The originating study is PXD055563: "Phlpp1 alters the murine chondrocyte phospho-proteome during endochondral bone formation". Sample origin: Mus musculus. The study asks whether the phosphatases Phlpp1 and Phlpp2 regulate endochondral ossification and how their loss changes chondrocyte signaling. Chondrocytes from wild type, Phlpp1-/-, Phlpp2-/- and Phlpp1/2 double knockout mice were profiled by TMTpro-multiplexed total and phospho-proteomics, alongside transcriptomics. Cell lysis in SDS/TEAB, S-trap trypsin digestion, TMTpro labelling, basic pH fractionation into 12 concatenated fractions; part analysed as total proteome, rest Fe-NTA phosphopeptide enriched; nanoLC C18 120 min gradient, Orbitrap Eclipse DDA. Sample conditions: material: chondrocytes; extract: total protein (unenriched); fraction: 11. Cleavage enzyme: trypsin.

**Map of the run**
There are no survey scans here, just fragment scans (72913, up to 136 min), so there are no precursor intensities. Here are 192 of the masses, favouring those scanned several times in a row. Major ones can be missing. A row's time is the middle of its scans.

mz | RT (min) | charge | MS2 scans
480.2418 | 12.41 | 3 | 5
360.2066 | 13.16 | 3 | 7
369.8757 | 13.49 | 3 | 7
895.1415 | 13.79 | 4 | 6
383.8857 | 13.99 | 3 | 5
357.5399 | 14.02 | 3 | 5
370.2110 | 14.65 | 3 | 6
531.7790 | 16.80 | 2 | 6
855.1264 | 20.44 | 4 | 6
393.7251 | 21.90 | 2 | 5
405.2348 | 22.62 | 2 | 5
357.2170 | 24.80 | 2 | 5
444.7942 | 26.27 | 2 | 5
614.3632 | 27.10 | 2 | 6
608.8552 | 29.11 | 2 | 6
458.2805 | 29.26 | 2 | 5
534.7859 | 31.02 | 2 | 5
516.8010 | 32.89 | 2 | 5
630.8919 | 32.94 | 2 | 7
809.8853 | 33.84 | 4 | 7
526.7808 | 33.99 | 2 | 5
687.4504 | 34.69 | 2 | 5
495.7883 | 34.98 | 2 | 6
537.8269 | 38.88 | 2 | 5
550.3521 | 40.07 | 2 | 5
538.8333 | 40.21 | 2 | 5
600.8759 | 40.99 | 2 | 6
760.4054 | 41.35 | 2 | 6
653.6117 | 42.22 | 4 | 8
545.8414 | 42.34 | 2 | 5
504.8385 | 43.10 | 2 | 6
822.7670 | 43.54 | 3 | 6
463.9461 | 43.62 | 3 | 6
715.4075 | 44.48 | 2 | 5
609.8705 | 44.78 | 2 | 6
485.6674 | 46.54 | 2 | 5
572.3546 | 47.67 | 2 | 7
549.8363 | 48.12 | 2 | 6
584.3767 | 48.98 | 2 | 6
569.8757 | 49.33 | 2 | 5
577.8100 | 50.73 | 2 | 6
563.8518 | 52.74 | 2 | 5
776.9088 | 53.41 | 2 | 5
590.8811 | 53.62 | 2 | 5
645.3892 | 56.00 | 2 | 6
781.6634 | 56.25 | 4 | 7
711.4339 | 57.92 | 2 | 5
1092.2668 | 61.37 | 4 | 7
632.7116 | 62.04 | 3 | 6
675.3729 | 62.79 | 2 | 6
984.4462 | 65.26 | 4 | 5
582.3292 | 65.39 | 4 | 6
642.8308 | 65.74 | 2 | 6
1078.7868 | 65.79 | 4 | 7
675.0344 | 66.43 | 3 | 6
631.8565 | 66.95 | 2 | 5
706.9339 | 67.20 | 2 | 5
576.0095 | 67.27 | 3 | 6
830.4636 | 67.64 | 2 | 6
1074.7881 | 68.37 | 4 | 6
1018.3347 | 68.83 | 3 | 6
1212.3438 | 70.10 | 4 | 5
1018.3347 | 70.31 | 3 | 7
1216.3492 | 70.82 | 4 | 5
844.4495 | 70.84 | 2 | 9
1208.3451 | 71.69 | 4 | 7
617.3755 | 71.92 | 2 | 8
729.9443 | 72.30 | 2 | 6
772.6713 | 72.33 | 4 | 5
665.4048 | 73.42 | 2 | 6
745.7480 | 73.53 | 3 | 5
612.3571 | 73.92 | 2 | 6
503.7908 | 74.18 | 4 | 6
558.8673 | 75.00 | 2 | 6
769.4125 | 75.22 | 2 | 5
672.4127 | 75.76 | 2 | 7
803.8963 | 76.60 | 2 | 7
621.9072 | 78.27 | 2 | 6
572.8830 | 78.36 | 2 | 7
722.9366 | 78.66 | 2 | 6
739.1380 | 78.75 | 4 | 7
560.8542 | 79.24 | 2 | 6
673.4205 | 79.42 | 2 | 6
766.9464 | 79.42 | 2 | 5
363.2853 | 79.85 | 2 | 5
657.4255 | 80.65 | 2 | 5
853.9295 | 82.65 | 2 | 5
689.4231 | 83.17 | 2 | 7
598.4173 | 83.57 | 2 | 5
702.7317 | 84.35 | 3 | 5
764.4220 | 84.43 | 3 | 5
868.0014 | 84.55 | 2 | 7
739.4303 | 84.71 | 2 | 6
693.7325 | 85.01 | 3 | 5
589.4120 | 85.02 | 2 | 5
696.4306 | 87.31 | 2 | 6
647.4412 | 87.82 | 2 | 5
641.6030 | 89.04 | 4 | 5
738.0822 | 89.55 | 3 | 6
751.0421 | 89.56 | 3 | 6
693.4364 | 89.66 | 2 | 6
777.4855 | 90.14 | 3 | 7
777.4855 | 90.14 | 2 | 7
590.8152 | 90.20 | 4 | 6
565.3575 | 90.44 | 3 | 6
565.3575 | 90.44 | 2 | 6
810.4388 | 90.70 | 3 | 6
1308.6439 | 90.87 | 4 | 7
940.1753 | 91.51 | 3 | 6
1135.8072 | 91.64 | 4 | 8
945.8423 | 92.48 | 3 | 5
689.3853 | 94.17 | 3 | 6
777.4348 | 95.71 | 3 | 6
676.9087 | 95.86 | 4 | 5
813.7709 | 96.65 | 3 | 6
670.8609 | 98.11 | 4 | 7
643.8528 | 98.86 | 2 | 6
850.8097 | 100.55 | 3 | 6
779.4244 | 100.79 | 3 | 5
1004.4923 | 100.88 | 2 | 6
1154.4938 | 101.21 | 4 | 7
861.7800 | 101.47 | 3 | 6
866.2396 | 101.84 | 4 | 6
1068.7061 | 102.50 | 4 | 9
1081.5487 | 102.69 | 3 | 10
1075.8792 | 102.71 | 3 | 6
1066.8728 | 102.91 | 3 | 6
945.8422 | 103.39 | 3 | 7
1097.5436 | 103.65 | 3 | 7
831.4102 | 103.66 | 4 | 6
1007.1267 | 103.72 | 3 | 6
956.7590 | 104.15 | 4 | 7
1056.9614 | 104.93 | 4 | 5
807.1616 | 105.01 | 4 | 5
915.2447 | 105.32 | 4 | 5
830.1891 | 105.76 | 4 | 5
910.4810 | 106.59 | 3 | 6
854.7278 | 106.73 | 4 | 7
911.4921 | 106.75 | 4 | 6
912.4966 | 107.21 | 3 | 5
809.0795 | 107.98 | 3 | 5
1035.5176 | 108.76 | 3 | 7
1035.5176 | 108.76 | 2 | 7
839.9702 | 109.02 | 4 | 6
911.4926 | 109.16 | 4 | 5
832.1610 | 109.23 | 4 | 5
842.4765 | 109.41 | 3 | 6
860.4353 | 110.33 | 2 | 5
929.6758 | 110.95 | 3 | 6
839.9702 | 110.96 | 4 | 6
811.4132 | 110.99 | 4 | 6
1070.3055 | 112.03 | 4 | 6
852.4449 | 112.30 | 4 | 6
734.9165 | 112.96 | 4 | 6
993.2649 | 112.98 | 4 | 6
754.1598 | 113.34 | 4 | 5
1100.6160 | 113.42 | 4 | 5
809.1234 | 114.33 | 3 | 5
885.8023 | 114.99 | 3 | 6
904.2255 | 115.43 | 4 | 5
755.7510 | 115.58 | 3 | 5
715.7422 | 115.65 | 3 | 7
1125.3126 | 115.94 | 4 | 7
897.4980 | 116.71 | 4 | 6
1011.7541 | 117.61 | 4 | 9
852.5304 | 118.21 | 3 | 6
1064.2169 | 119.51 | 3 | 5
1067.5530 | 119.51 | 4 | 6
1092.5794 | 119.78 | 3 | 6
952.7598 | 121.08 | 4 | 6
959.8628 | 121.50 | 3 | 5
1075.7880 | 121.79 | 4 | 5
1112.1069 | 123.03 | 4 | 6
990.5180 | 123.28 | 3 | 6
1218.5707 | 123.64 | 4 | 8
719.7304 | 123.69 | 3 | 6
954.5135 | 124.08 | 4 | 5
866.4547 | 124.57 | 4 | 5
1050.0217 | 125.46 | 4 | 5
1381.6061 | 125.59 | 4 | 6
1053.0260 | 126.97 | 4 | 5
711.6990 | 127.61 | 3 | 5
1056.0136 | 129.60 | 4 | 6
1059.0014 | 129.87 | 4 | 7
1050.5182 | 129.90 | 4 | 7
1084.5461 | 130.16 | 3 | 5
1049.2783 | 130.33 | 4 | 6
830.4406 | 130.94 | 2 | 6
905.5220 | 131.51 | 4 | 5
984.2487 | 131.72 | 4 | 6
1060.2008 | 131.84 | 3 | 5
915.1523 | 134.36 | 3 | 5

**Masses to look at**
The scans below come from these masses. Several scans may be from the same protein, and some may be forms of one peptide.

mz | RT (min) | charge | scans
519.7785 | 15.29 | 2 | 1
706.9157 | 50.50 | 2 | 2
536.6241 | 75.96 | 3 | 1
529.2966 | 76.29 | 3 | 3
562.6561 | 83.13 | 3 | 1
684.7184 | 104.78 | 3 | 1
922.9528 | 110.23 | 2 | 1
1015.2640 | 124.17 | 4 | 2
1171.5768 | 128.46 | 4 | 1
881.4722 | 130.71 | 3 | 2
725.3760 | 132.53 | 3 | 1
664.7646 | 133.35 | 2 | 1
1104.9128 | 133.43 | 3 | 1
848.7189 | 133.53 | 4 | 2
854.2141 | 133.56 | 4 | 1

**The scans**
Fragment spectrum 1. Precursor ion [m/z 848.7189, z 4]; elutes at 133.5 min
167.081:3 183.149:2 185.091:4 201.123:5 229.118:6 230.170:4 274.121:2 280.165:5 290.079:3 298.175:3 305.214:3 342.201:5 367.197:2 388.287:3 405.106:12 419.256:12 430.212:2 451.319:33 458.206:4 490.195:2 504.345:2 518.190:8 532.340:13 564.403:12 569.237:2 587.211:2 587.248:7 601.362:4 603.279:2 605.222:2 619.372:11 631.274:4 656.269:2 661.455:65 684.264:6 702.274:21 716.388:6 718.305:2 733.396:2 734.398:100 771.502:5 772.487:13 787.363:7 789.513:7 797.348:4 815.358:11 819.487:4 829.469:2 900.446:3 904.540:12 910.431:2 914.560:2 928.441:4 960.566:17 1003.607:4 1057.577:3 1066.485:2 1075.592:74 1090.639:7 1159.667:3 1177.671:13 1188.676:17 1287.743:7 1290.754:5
Proposed peptides:
1. [TMTpro]-NLSDLIDLVPSLC[Carbamidomethyl]EDLLSSVDQPLK[TMTpro]	99%
From: F-actin-capping protein subunit beta (Capzb, P47757)
Fragment assignments:
167.081 3 int PS-H2O
183.149 2 ?
185.091 4 int PS
201.123 5 int LS
229.118 6 int DL
230.170 4 ?
274.121 2 int LC[Carbamidomethyl]
280.165 5 int PSL-H2O
290.079 3 int C[Carbamidomethyl]E
298.175 3 int PSL
305.214 3 tag ion
342.201 5 int DLI
367.197 2 ?
388.287 3 ?
405.106 12 int C[Carbamidomethyl]ED
419.256 12 b1
430.212 2 ?
451.319 33 y1
458.206 4 int PSLC[Carbamidomethyl]
490.195 2 int SLC[Carbamidomethyl]E
504.345 2 a2
518.190 8 int LC[Carbamidomethyl]ED
532.340 13 b2
564.403 12 y2
569.237 2 ?
587.211 2 ?
587.248 7 int PSLC[Carbamidomethyl]E
601.362 4 b3-H2O
603.279 2 ?
605.222 2 ?
619.372 11 b3
631.274 4 ?
656.269 2 ?
661.455 65 y3
684.264 6 ?
702.274 21 int PSLC[Carbamidomethyl]ED
716.388 6 b4-H2O
718.305 2 ?
733.396 2 ?
734.398 100 b4
771.502 5 y4-H2O
772.487 13 y4-NH3
787.363 7 ?
789.513 7 y4
797.348 4 ?
815.358 11 ?
819.487 4 ?
829.469 2 b5-H2O
900.446 3 ?
904.540 12 y5
910.431 2 ?
914.560 2 ?
928.441 4 ?
960.566 17 b6
1003.607 4 y6
1057.577 3 b7-H2O
1066.485 2 ?
1075.592 74 b7
1090.639 7 y7
1159.667 3 y8-H2O
1177.671 13 y8
1188.676 17 b8
1287.743 7 b9
1290.754 5 y9

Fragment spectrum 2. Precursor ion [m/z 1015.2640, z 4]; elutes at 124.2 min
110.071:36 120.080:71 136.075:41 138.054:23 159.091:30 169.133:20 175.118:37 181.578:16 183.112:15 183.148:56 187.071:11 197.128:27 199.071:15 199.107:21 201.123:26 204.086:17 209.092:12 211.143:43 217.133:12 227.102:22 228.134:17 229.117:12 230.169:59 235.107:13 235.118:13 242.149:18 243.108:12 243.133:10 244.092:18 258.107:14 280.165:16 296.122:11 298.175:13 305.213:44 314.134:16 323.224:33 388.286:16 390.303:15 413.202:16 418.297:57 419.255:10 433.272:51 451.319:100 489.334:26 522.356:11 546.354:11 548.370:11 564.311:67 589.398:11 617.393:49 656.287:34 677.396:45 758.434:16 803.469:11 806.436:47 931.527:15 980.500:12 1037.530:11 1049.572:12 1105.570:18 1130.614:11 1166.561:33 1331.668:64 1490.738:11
Proposed peptides:
1. [TMTpro]-QMLESSGEPLPLSDQDVEPVLSAPESLQNLFNNR	90%
From: Protein virilizer homolog (Virma, A2AIV2)
Fragment assignments:
110.071 36 ?
120.080 71 imm(F)
136.075 41 ?
138.054 23 ?
159.091 30 ?
169.133 20 ?
175.118 37 y1
181.578 16 ?
183.112 15 ?
183.148 56 ?
187.071 11 ?
197.128 27 ?
199.071 15 ?
199.107 21 ?
201.123 26 ?
204.086 17 ?
209.092 12 ?
211.143 43 ?
217.133 12 ?
227.102 22 ?
228.134 17 ?
229.117 12 ?
230.169 59 ?
235.107 13 ?
235.118 13 ?
242.149 18 ?
243.108 12 ?
243.133 10 ?
244.092 18 ?
258.107 14 ?
280.165 16 int PLS-H2O
296.122 11 int PES-H2O
298.175 13 int PLS
305.213 44 tag ion
314.134 16 int PES
323.224 33 ?
388.286 16 ?
390.303 15 ?
413.202 16 int PLSD
418.297 57 ?
419.255 10 ?
433.272 51 b1
451.319 100 ?
489.334 26 ?
522.356 11 ?
546.354 11 ?
548.370 11 ?
564.311 67 b2
589.398 11 ?
617.393 49 ?
656.287 34 int PLSDQD
677.396 45 b3
758.434 16 ?
803.469 11 ?
806.436 47 b4
931.527 15 ?
980.500 12 b6
1037.530 11 b7
1049.572 12 ?
1105.570 18 y9
1130.614 11 ?
1166.561 33 b8
1331.668 64 y11
1490.738 11 ?

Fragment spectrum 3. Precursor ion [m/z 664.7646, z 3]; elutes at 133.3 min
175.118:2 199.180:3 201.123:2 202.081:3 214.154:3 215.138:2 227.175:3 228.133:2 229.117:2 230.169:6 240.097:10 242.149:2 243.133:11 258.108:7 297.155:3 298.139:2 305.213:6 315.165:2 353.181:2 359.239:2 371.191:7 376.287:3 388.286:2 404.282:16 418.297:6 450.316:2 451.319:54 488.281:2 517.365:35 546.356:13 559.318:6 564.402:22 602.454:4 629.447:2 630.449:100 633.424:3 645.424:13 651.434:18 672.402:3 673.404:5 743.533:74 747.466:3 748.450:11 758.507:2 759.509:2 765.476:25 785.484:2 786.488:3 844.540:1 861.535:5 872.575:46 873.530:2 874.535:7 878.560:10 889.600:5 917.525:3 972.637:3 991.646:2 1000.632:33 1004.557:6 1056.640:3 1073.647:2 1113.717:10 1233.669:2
Proposed peptides:
1. [TMTpro]-VLILEQLLNSIK[TMTpro] with an M+1 precursor	99%
From: HEAT repeat-containing protein 5A (Heatr5a, Q5PRF0)
Fragment assignments:
175.118 2 ?
199.180 3 int LI-CO
201.123 2 int SI
202.081 3 int NS
214.154 3 int QL-CO
215.138 2 int LE-CO
227.175 3 int LI
228.133 2 int LN
229.117 2 ?
230.169 6 ?
240.097 10 int EQ-H2O
242.149 2 int QL
243.133 11 int LE
258.108 7 int EQ
297.155 3 int LNS-H2O
298.139 2 ?
305.213 6 tag ion
315.165 2 int LNS
353.181 2 int LEQ-H2O
359.239 2 ?
371.191 7 int LEQ
376.287 3 a1
388.286 2 ?
404.282 16 b1
418.297 6 ?
450.316 2 ?
451.319 54 y1
488.281 2 ?
517.365 35 b2
546.356 13 ?
559.318 6 ?
564.402 22 y2
602.454 4 a3
629.447 2 ?
630.449 100 b3
633.424 3 y3-H2O
645.424 13 ?
651.434 18 y3
672.402 3 ?
673.404 5 ?
743.533 74 b4
747.466 3 y4-H2O
748.450 11 y4-NH3
758.507 2 ?
759.509 2 ?
765.476 25 y4
785.484 2 ?
786.488 3 ?
844.540 1 ?
861.535 5 y5-NH3
872.575 46 b5
873.530 2 ?
874.535 7 ?
878.560 10 y5
889.600 5 ?
917.525 3 ?
972.637 3 a6
991.646 2 y6
1000.632 33 b6
1004.557 6 ?
1056.640 3 ?
1073.647 2 ?
1113.717 10 b7
1233.669 2 ?

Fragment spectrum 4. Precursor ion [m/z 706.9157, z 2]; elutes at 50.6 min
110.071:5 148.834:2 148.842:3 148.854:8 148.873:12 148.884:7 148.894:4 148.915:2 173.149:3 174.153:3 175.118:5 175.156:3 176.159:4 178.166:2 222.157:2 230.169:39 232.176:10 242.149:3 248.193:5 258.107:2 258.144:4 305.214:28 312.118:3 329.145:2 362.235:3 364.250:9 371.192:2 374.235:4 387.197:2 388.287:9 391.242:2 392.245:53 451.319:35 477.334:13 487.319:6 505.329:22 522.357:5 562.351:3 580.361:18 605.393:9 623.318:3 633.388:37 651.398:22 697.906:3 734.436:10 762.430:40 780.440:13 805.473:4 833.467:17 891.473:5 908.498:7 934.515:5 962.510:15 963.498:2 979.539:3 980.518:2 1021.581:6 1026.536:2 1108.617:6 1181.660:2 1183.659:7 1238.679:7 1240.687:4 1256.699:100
Proposed peptides:
1. [TMTpro]-SLQEAEK[TMTpro]	90%
2. [TMTpro]-SIQEAEK[TMTpro]	5%
From: BRO1 domain-containing protein BROX (Brox, Q8K2Q7) (or a close relative)
Fragment assignments (first sequence):
110.071 5 ?
148.834 2 ?
148.842 3 ?
148.854 8 ?
148.873 12 ?
148.884 7 ?
148.894 4 ?
148.915 2 ?
173.149 3 ?
174.153 3 ?
175.118 5 ?
175.156 3 ?
176.159 4 ?
178.166 2 ?
222.157 2 ?
230.169 39 ?
232.176 10 ?
242.149 3 int LQ
248.193 5 ?
258.107 2 int QE
258.144 4 ?
305.214 28 tag ion
312.118 3 ?
329.145 2 int QEA
362.235 3 ?
364.250 9 a1
371.192 2 int LQE
374.235 4 ?
387.197 2 ?
388.287 9 ?
391.242 2 ?
392.245 53 b1
451.319 35 y1
477.334 13 a2
487.319 6 b2-H2O
505.329 22 b2
522.357 5 ?
562.351 3 y2-H2O
580.361 18 y2
605.393 9 a3
623.318 3 ?
633.388 37 b3
651.398 22 y3
697.906 3 prec-H2O^2
734.436 10 a4
762.430 40 b4
780.440 13 y4
805.473 4 a5
833.467 17 b5
891.473 5 y5-NH3
908.498 7 y5
934.515 5 a6
962.510 15 b6
963.498 2 ?
979.539 3 ?
980.518 2 ?
1021.581 6 y6
1026.536 2 ?
1108.617 6 ?
1181.660 2 ?
1183.659 7 ?
1238.679 7 ?
1240.687 4 ?
1256.699 100 ?

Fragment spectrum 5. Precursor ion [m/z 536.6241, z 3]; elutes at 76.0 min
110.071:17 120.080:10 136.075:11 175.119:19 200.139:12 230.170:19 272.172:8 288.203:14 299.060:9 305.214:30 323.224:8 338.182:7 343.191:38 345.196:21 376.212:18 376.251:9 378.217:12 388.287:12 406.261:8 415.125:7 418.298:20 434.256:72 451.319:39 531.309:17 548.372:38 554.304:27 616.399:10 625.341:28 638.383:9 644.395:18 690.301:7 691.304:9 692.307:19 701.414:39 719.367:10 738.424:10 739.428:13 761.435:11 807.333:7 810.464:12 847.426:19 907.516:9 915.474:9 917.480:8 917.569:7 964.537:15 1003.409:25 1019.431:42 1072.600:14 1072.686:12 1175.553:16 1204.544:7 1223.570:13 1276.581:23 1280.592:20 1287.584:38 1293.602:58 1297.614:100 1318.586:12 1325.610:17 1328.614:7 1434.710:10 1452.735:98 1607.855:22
Proposed peptides: not identified

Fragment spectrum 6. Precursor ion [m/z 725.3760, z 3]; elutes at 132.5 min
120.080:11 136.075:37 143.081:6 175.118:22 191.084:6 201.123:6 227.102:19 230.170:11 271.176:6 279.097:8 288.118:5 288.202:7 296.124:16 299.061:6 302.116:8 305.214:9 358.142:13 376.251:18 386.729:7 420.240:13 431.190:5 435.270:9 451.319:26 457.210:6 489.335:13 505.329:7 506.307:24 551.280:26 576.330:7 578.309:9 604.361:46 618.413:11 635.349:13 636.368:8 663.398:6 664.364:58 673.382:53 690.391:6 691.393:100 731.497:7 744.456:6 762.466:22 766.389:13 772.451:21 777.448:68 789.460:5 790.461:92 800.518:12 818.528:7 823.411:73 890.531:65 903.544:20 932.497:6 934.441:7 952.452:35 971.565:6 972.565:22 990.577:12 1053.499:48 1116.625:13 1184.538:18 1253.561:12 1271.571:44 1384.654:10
Proposed peptides:
1. [TMTpro]-ALDSVISMTEGMEAFLR	99%
From: Protein virilizer homolog (Virma, A2AIV2)
Fragment assignments:
120.080 11 imm(F)
136.075 37 ?
143.081 6 ?
175.118 22 y1
191.084 6 ?
201.123 6 int IS
227.102 19 ?
230.170 11 ?
271.176 6 y2-NH3
279.097 8 ?
288.118 5 int TEG
288.202 7 y2
296.124 16 ?
299.061 6 ?
302.116 8 ?
305.214 9 tag ion
358.142 13 ?
376.251 18 b1
386.729 7 ?
420.240 13 ?
431.190 5 ?
435.270 9 y3
451.319 26 ?
457.210 6 ?
489.335 13 b2
505.329 7 ?
506.307 24 y4
551.280 26 ?
576.330 7 ?
578.309 9 ?
604.361 46 b3
618.413 11 ?
635.349 13 y5
636.368 8 ?
663.398 6 a4
664.364 58 ?
673.382 53 b4-H2O
690.391 6 ?
691.393 100 b4
731.497 7 ?
744.456 6 ?
762.466 22 a5
766.389 13 y6
772.451 21 b5-H2O
777.448 68 ?
789.460 5 ?
790.461 92 b5
800.518 12 ?
818.528 7 ?
823.411 73 y7
890.531 65 ?
903.544 20 b6
932.497 6 ?
934.441 7 y8-H2O
952.452 35 y8
971.565 6 ?
972.565 22 b7-H2O
990.577 12 b7
1053.499 48 y9
1116.625 13 ?
1184.538 18 y10
1253.561 12 y11-H2O
1271.571 44 y11
1384.654 10 y12

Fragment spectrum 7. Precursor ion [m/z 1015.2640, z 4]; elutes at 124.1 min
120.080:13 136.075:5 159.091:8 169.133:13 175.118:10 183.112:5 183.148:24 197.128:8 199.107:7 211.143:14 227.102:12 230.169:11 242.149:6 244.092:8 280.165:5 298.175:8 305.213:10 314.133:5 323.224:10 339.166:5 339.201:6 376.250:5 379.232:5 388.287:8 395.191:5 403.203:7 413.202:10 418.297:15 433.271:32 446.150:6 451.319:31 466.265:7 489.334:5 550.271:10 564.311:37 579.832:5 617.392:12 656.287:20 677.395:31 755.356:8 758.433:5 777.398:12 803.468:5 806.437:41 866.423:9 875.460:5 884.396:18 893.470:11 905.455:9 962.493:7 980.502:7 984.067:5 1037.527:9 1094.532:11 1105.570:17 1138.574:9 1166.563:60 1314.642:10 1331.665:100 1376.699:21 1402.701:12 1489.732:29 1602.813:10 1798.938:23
The same precursor as scan 2 and at about the same time. Recurring here: that scan's b3, b4, b6, b7, b8, y1, y9 and y11.
Proposed peptides:
1. [TMTpro]-QMLESSGEPLPLSDQDVEPVLSAPESLQNLFNNR	99%
From: Protein virilizer homolog (Virma, A2AIV2)
Fragment assignments:
120.080 13 imm(F)
136.075 5 ?
159.091 8 ?
169.133 13 int PV-CO
175.118 10 y1
183.112 5 ?
183.148 24 int PL-CO
197.128 8 int PV
199.107 7 int EP-CO
211.143 14 int PL
227.102 12 int EP
230.169 11 ?
242.149 6 int LQ
244.092 8 int DQ
280.165 5 int PLS-H2O
298.175 8 int PLS
305.213 10 tag ion
314.133 5 int PES
323.224 10 ?
339.166 5 ?
339.201 6 ?
376.250 5 ?
379.232 5 ?
388.287 8 ?
395.191 5 ?
403.203 7 y3
413.202 10 int PLSD
418.297 15 ?
433.271 32 b1
446.150 6 int SDQD
451.319 31 ?
466.265 7 ?
489.334 5 ?
550.271 10 y4
564.311 37 b2
579.832 5 ?
617.392 12 ?
656.287 20 int PLSDQD
677.395 31 b3
755.356 8 ?
758.433 5 ?
777.398 12 y6
803.468 5 ?
806.437 41 b4
866.423 9 ?
875.460 5 b5-H2O
884.396 18 ?
893.470 11 b5
905.455 9 y7
962.493 7 b6-H2O
980.502 7 b6
984.067 5 ?
1037.527 9 b7
1094.532 11 ?
1105.570 17 y9
1138.574 9 a8
1166.563 60 b8
1314.642 10 y11-NH3
1331.665 100 y11
1376.699 21 b10
1402.701 12 y12
1489.732 29 y13
1602.813 10 y14
1798.938 23 y16

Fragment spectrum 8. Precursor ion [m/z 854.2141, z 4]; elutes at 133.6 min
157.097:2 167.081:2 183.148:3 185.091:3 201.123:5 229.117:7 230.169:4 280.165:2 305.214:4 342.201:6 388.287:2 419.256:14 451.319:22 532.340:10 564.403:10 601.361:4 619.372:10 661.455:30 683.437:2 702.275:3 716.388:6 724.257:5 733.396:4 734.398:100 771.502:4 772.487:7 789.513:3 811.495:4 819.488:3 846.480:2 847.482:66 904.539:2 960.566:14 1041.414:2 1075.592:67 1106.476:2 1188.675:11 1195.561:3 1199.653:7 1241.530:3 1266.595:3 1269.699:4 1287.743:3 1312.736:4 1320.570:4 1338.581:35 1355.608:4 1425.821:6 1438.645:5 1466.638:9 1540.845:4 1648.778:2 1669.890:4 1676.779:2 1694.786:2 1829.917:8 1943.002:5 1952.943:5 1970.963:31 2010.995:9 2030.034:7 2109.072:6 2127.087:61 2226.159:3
Proposed peptides: not identified

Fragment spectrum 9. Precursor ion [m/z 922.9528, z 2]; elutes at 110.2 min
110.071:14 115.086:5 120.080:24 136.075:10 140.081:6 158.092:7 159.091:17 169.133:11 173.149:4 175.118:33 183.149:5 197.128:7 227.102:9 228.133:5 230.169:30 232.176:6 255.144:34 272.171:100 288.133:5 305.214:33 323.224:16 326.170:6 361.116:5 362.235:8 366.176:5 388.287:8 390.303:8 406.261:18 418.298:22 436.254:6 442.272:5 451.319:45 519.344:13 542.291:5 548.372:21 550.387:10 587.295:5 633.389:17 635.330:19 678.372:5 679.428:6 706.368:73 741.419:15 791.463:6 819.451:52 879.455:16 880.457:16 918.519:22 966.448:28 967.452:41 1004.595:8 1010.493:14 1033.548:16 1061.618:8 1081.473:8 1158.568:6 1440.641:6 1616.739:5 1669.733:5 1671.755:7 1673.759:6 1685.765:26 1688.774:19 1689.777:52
Proposed peptides:
1. [TMTpro]-TLNMDMFTWEPR	99%
From: EGF-like repeat and discoidin I-like domain-containing protein 3 (Edil3, O35474)
Fragment assignments:
110.071 14 ?
115.086 5 ?
120.080 24 imm(F)
136.075 10 ?
140.081 6 ?
158.092 7 y1-NH3
159.091 17 imm(W)
169.133 11 ?
173.149 4 ?
175.118 33 y1
183.149 5 ?
197.128 7 ?
227.102 9 ?
228.133 5 ?
230.169 30 ?
232.176 6 ?
255.144 34 y2-NH3
272.171 100 y2
288.133 5 ?
305.214 33 tag ion
323.224 16 ?
326.170 6 ?
361.116 5 int NMD
362.235 8 ?
366.176 5 ?
388.287 8 ?
390.303 8 ?
406.261 18 b1
418.298 22 ?
436.254 6 ?
442.272 5 ?
451.319 45 ?
519.344 13 b2
542.291 5 ?
548.372 21 ?
550.387 10 ?
587.295 5 y4
633.389 17 b3
635.330 19 ?
678.372 5 ?
679.428 6 ?
706.368 73 ?
741.419 15 ?
791.463 6 ?
819.451 52 ?
879.455 16 b5
880.457 16 b5+i
918.519 22 ?
966.448 28 y7
967.452 41 ?
1004.595 8 ?
1010.493 14 b6
1033.548 16 ?
1061.618 8 ?
1081.473 8 y8
1158.568 6 ?
1440.641 6 ?
1616.739 5 ?
1669.733 5 ?
1671.755 7 ?
1673.759 6 ?
1685.765 26 ?
1688.774 19 ?
1689.777 52 ?

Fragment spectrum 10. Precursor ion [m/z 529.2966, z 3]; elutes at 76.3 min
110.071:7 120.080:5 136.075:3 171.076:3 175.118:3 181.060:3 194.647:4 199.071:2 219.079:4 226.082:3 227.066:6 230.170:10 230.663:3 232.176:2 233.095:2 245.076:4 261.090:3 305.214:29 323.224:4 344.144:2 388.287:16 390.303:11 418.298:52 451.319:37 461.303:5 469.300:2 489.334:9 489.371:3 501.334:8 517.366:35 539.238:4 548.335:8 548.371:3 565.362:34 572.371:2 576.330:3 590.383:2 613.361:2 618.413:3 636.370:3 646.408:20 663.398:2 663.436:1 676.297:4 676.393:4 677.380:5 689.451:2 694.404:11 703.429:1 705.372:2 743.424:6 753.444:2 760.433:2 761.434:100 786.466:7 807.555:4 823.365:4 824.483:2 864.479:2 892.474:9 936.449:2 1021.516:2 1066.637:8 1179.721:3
Proposed peptides:
1. [TMTpro]-LVEDMENK[TMTpro]	99%
From: F-actin-capping protein subunit beta (Capzb, P47757)
Fragment assignments:
110.071 7 ?
120.080 5 ?
136.075 3 ?
171.076 3 ?
175.118 3 ?
181.060 3 ?
194.647 4 ?
199.071 2 ?
219.079 4 ?
226.082 3 ?
227.066 6 int ED-H2O
230.170 10 ?
230.663 3 ?
232.176 2 ?
233.095 2 int ME-CO
245.076 4 int ED
261.090 3 int ME
305.214 29 tag ion
323.224 4 ?
344.144 2 int VED
388.287 16 ?
390.303 11 a1
418.298 52 b1
451.319 37 y1
461.303 5 ?
469.300 2 ?
489.334 9 ?
489.371 3 a2
501.334 8 ?
517.366 35 b2
539.238 4 ?
548.335 8 y2-NH3
548.371 3 ?
565.362 34 y2
572.371 2 ?
576.330 3 ?
590.383 2 ?
613.361 2 ?
618.413 3 a3
636.370 3 ?
646.408 20 b3
663.398 2 ?
663.436 1 ?
676.297 4 ?
676.393 4 y3-H2O
677.380 5 y3-NH3
689.451 2 ?
694.404 11 y3
703.429 1 ?
705.372 2 ?
743.424 6 b4-H2O
753.444 2 ?
760.433 2 ?
761.434 100 b4
786.466 7 ?
807.555 4 ?
823.365 4 ?
824.483 2 ?
864.479 2 a5
892.474 9 b5
936.449 2 ?
1021.516 2 b6
1066.637 8 ?
1179.721 3 ?

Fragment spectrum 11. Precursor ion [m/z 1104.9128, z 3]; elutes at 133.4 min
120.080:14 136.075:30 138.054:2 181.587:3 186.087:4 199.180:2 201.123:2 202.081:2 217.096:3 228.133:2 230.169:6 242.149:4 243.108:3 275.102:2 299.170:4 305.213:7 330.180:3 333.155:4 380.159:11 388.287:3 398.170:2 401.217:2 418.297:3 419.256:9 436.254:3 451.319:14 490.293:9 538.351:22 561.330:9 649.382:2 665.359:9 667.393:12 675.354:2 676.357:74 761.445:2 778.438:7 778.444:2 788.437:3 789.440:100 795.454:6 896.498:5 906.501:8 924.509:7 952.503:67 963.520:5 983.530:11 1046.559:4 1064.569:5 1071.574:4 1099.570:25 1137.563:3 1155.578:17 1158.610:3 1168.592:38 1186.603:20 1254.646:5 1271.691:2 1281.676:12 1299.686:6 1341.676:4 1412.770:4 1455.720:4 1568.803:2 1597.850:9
Proposed peptides:
1. [TMTpro]-NAADLYFSLLQGFINSVGDSTQESK[TMTpro]	99%
From: BRO1 domain-containing protein BROX (Brox, Q8K2Q7)
Fragment assignments:
120.080 14 imm(F)
136.075 30 imm(Y)
138.054 2 ?
181.587 3 ?
186.087 4 int QG
199.180 2 ?
201.123 2 int SL
202.081 2 int NS
217.096 3 ?
228.133 2 int IN
230.169 6 ?
242.149 4 int LQ
243.108 3 ?
275.102 2 ?
299.170 4 int LQG
305.213 7 tag ion
330.180 3 ?
333.155 4 int QGF
380.159 11 int YFS-H2O
388.287 3 ?
398.170 2 int YFS
401.217 2 ?
418.297 3 ?
419.256 9 b1
436.254 3 ?
451.319 14 y1
490.293 9 b2
538.351 22 y2
561.330 9 b3
649.382 2 y3-H2O
665.359 9 ?
667.393 12 y3
675.354 2 ?
676.357 74 b4
761.445 2 a5
778.438 7 ?
778.444 2 ?
788.437 3 ?
789.440 100 b5
795.454 6 y4
896.498 5 y5
906.501 8 ?
924.509 7 a6
952.503 67 b6
963.520 5 ?
983.530 11 y6
1046.559 4 ?
1064.569 5 ?
1071.574 4 a7
1099.570 25 b7
1137.563 3 y8-H2O
1155.578 17 y8
1158.610 3 a8
1168.592 38 b8-H2O
1186.603 20 b8
1254.646 5 y9
1271.691 2 a9
1281.676 12 b9-H2O
1299.686 6 b9
1341.676 4 y10
1412.770 4 b10
1455.720 4 y11
1568.803 2 y12
1597.850 9 b12

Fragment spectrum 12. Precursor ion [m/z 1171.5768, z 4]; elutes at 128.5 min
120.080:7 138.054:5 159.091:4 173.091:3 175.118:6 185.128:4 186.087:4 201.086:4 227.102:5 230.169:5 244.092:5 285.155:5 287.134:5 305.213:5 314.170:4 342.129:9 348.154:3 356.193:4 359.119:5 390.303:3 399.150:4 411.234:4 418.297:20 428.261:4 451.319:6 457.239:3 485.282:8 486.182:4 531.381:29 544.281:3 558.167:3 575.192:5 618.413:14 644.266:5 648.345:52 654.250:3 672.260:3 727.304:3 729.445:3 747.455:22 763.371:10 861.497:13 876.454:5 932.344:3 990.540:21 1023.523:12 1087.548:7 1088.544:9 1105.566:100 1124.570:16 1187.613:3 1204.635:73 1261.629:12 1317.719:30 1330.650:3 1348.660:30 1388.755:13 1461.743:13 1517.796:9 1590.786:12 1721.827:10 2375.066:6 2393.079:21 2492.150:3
Proposed peptides:
1. [TMTpro]-LLSENEDVLAEFATGQVAVPEDGSWMEISHTFIDYGPGVR	99%
From: F-box only protein 2 (Fbxo2, Q80UW2)
Fragment assignments:
120.080 7 imm(F)
138.054 5 ?
159.091 4 imm(W)
173.091 3 int AT
175.118 6 y1
185.128 4 int LA
186.087 4 int GQ
201.086 4 int AE
227.102 5 int PE
230.169 5 ?
244.092 5 int EN
285.155 5 int GQV
287.134 5 int TGQ
305.213 5 tag ion
314.170 4 int LAE
342.129 9 int PED
348.154 3 int AEF
356.193 4 int GQVA
359.119 5 int NED
390.303 3 a1
399.150 4 int PEDG
411.234 4 y4-NH3
418.297 20 b1
428.261 4 y4
451.319 6 ?
457.239 3 ?
485.282 8 y5
486.182 4 int PEDGS
531.381 29 b2
544.281 3 ?
558.167 3 ?
575.192 5 ?
618.413 14 b3
644.266 5 ?
648.345 52 y6
654.250 3 ?
672.260 3 int PEDGSW
727.304 3 ?
729.445 3 b4-H2O
747.455 22 b4
763.371 10 y7
861.497 13 b5
876.454 5 y8
932.344 3 ?
990.540 21 b6
1023.523 12 y9
1087.548 7 b7-H2O
1088.544 9 b7-NH3
1105.566 100 b7
1124.570 16 y10
1187.613 3 b8-NH3
1204.635 73 b8
1261.629 12 y11
1317.719 30 b9
1330.650 3 y12-H2O
1348.660 30 y12
1388.755 13 b10
1461.743 13 y13
1517.796 9 b11
1590.786 12 y14
1721.827 10 y15
2375.066 6 y21-H2O
2393.079 21 y21
2492.150 3 y22

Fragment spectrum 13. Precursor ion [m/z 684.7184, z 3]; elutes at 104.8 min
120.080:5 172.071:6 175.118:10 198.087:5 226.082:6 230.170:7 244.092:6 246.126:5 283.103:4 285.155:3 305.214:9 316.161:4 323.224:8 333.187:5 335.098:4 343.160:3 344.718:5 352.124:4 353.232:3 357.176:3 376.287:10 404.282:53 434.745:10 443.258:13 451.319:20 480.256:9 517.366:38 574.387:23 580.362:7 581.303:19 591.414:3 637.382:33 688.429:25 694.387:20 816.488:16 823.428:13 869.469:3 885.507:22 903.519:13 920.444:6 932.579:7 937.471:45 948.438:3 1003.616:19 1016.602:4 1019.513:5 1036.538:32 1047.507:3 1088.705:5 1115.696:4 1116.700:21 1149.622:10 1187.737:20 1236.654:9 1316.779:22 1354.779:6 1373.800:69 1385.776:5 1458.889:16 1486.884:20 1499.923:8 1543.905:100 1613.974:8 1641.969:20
Proposed peptides:
1. [TMTpro]-VIGNQSLVNELTFSAR	99%
From: Delta(3,5)-Delta(2,4)-dienoyl-CoA isomerase, mitochondrial (Ech1, O35459)
Fragment assignments:
120.080 5 imm(F)
172.071 6 int GN
175.118 10 y1
198.087 5 ?
226.082 6 int NE-H2O
230.170 7 ?
244.092 6 int NE
246.126 5 ?
283.103 4 ?
285.155 3 int IGN
305.214 9 tag ion
316.161 4 y3-NH3
323.224 8 ?
333.187 5 y3
335.098 4 ?
343.160 3 int VNE
344.718 5 ?
352.124 4 ?
353.232 3 ?
357.176 3 int NEL
376.287 10 a1
404.282 53 b1
434.745 10 ?
443.258 13 ?
451.319 20 ?
480.256 9 y4
517.366 38 b2
574.387 23 b3
580.362 7 ?
581.303 19 y5
591.414 3 ?
637.382 33 ?
688.429 25 b4
694.387 20 y6
816.488 16 b5
823.428 13 y7
869.469 3 ?
885.507 22 b6-H2O
903.519 13 b6
920.444 6 y8-NH3
932.579 7 ?
937.471 45 y8
948.438 3 ?
1003.616 19 ?
1016.602 4 b7
1019.513 5 y9-NH3
1036.538 32 y9
1047.507 3 ?
1088.705 5 ?
1115.696 4 ?
1116.700 21 ?
1149.622 10 y10
1187.737 20 ?
1236.654 9 y11
1316.779 22 ?
1354.779 6 ?
1373.800 69 ?
1385.776 5 ?
1458.889 16 ?
1486.884 20 ?
1499.923 8 ?
1543.905 100 ?
1613.974 8 ?
1641.969 20 ?

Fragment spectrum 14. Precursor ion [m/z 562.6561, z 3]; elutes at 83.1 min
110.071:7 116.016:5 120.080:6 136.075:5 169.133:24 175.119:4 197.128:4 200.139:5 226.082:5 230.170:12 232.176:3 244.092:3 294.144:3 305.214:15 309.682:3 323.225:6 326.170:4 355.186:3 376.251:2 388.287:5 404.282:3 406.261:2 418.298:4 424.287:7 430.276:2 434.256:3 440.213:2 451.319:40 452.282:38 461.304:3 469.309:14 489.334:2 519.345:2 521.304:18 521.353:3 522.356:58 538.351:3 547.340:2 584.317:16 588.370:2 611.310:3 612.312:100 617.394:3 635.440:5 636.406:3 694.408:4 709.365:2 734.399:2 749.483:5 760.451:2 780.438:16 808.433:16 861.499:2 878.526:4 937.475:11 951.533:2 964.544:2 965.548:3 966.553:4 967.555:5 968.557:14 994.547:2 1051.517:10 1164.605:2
Proposed peptides:
1. [TMTpro]-FC[Carbamidomethyl]PVENIAK[TMTpro]	99%
From: Mitochondrial-processing peptidase subunit alpha (Pmpca, Q9DC61)
Fragment assignments:
110.071 7 ?
116.016 5 ?
120.080 6 imm(F)
136.075 5 ?
169.133 24 int PV-CO
175.119 4 ?
197.128 4 int PV
200.139 5 ?
226.082 5 int EN-H2O
230.170 12 ?
232.176 3 ?
244.092 3 int EN
294.144 3 ?
305.214 15 tag ion
309.682 3 ?
323.225 6 ?
326.170 4 int PVE
355.186 3 ?
376.251 2 ?
388.287 5 ?
404.282 3 ?
406.261 2 ?
418.298 4 ?
424.287 7 a1
430.276 2 ?
434.256 3 ?
440.213 2 int PVEN
451.319 40 y1
452.282 38 b1
461.304 3 ?
469.309 14 ?
489.334 2 ?
519.345 2 ?
521.304 18 ?
521.353 3 ?
522.356 58 y2
538.351 3 ?
547.340 2 ?
584.317 16 a2
588.370 2 ?
611.310 3 ?
612.312 100 b2
617.394 3 ?
635.440 5 y3
636.406 3 ?
694.408 4 ?
709.365 2 b3
734.399 2 ?
749.483 5 y4
760.451 2 ?
780.438 16 a4
808.433 16 b4
861.499 2 y5-NH3
878.526 4 y5
937.475 11 b5
951.533 2 ?
964.544 2 ?
965.548 3 ?
966.553 4 ?
967.555 5 ?
968.557 14 ?
994.547 2 ?
1051.517 10 b6
1164.605 2 b7

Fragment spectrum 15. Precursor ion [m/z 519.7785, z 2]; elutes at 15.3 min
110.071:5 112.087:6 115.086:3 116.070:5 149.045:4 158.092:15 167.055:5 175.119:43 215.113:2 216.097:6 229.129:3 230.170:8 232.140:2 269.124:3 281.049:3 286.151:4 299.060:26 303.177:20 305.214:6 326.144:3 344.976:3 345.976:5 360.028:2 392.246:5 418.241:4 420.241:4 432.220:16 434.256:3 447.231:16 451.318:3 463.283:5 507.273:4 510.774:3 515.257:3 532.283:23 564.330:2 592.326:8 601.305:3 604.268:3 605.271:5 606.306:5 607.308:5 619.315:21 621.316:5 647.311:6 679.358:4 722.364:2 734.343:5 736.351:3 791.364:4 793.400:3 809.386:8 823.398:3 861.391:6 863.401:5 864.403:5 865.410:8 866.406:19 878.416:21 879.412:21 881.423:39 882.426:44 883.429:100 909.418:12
Proposed peptides:
1. [TMTpro]-SAESQGR	98%
From: HEAT repeat-containing protein 5A (Heatr5a, Q5PRF0) (or a close relative)
Fragment assignments:
110.071 5 ?
112.087 6 imm(R-NH3)
115.086 3 ?
116.070 5 ?
149.045 4 ?
158.092 15 y1-NH3
167.055 5 ?
175.119 43 y1
215.113 2 y2-NH3
216.097 6 ?
229.129 3 ?
230.170 8 ?
232.140 2 y2
269.124 3 ?
281.049 3 ?
286.151 4 ?
299.060 26 ?
303.177 20 ?
305.214 6 tag ion
326.144 3 ?
344.976 3 ?
345.976 5 ?
360.028 2 ?
392.246 5 b1
418.241 4 ?
420.241 4 ?
432.220 16 ?
434.256 3 ?
447.231 16 y4
451.318 3 ?
463.283 5 b2
507.273 4 ?
510.774 3 prec-H2O^2
515.257 3 ?
532.283 23 ?
564.330 2 a3
592.326 8 b3
601.305 3 ?
604.268 3 ?
605.271 5 ?
606.306 5 ?
607.308 5 ?
619.315 21 ?
621.316 5 ?
647.311 6 y6
679.358 4 b4
722.364 2 ?
734.343 5 ?
736.351 3 ?
791.364 4 ?
793.400 3 ?
809.386 8 ?
823.398 3 ?
861.391 6 ?
863.401 5 ?
864.403 5 ?
865.410 8 ?
866.406 19 ?
878.416 21 ?
879.412 21 ?
881.423 39 ?
882.426 44 ?
883.429 100 ?
909.418 12 ?

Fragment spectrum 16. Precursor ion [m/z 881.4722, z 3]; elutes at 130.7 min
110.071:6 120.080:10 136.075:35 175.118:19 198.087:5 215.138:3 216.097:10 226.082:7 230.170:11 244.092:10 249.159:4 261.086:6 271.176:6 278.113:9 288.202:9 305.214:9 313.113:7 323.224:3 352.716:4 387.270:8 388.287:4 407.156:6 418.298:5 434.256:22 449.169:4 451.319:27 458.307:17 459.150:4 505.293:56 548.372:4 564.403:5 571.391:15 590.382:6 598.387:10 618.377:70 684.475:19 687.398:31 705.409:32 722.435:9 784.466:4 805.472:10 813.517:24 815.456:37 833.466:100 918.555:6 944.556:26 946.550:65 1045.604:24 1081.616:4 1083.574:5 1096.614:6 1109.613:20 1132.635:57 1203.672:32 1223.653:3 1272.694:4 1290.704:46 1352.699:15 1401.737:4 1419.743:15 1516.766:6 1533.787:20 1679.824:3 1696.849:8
Proposed peptides:
1. [TMTpro]-EALSQLYNESASTMEILAVLR	99%
From: HEAT repeat-containing protein 5A (Heatr5a, Q5PRF0)
Fragment assignments:
110.071 6 ?
120.080 10 ?
136.075 35 imm(Y)
175.118 19 y1
198.087 5 int SQ-H2O
215.138 3 ?
216.097 10 int SQ
226.082 7 int NE-H2O
230.170 11 ?
244.092 10 int NE
249.159 4 ?
261.086 6 ?
271.176 6 y2-NH3
278.113 9 int YN
288.202 9 y2
305.214 9 tag ion
313.113 7 ?
323.224 3 ?
352.716 4 ?
387.270 8 y3
388.287 4 ?
407.156 6 int YNE
418.298 5 ?
434.256 22 b1
449.169 4 int STME
451.319 27 ?
458.307 17 y4
459.150 4 ?
505.293 56 b2
548.372 4 ?
564.403 5 ?
571.391 15 y5
590.382 6 a3
598.387 10 ?
618.377 70 b3
684.475 19 y6
687.398 31 b4-H2O
705.409 32 b4
722.435 9 ?
784.466 4 ?
805.472 10 a5
813.517 24 y7
815.456 37 b5-H2O
833.466 100 b5
918.555 6 a6
944.556 26 y8
946.550 65 b6
1045.604 24 y9
1081.616 4 a7
1083.574 5 ?
1096.614 6 ?
1109.613 20 b7
1132.635 57 y10
1203.672 32 y11
1223.653 3 b8
1272.694 4 y12-H2O
1290.704 46 y12
1352.699 15 b9
1401.737 4 y13-H2O
1419.743 15 y13
1516.766 6 y14-NH3
1533.787 20 y14
1679.824 3 y15-NH3
1696.849 8 y15

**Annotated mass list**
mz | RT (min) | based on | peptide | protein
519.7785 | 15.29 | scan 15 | [TMTpro]-SAESQGR | Heatr5a (or a close relative)
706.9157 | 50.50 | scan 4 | [TMTpro]-SLQEAEK[TMTpro] | Brox (or a close relative)
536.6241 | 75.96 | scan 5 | not assigned | -
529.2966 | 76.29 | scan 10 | [TMTpro]-LVEDMENK[TMTpro] | Capzb
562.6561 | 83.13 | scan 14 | [TMTpro]-FC[Carbamidomethyl]PVENIAK[TMTpro] | Pmpca
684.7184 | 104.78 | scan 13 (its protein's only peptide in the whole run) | [TMTpro]-VIGNQSLVNELTFSAR | Ech1 (rests on one peptide)
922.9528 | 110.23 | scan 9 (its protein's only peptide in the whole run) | [TMTpro]-TLNMDMFTWEPR | Edil3 (rests on one peptide)
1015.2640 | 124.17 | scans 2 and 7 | [TMTpro]-QMLESSGEPLPLSDQDVEPVLSAPESLQNLFNNR | Virma
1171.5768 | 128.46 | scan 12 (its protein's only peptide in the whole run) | [TMTpro]-LLSENEDVLAEFATGQVAVPEDGSWMEISHTFIDYGPGVR | Fbxo2 (rests on one peptide)
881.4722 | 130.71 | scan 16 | [TMTpro]-EALSQLYNESASTMEILAVLR | Heatr5a
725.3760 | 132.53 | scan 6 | [TMTpro]-ALDSVISMTEGMEAFLR | Virma
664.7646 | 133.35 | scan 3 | [TMTpro]-VLILEQLLNSIK[TMTpro] with an M+1 precursor | Heatr5a
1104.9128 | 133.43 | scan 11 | [TMTpro]-NAADLYFSLLQGFINSVGDSTQESK[TMTpro] | Brox
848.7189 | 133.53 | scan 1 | [TMTpro]-NLSDLIDLVPSLC[Carbamidomethyl]EDLLSSVDQPLK[TMTpro] | Capzb
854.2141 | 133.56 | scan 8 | not assigned | -

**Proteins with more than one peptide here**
- Scans 1 and 10: 2 peptides of F-actin-capping protein subunit beta (Capzb, P47757). These scans cover residues 24-48 and 216-223 of its 277 residues.
- Scans 2, 6 and 7: 2 peptides of Protein virilizer homolog (Virma, A2AIV2). These scans cover residues 506-522 and 1481-1514 of its 1811 residues.
- Scans 3, 15 and 16: 3 peptides of HEAT repeat-containing protein 5A (Heatr5a, Q5PRF0). These scans cover residues 147-153, 804-815 and 1377-1397 of its 2038 residues. 1 of the peptides could also come from a close relative.
- Scans 4 and 11: 2 peptides of BRO1 domain-containing protein BROX (Brox, Q8K2Q7). These scans cover residues 59-83 and 273-279 of its 411 residues. 1 of the peptides could also come from a close relative.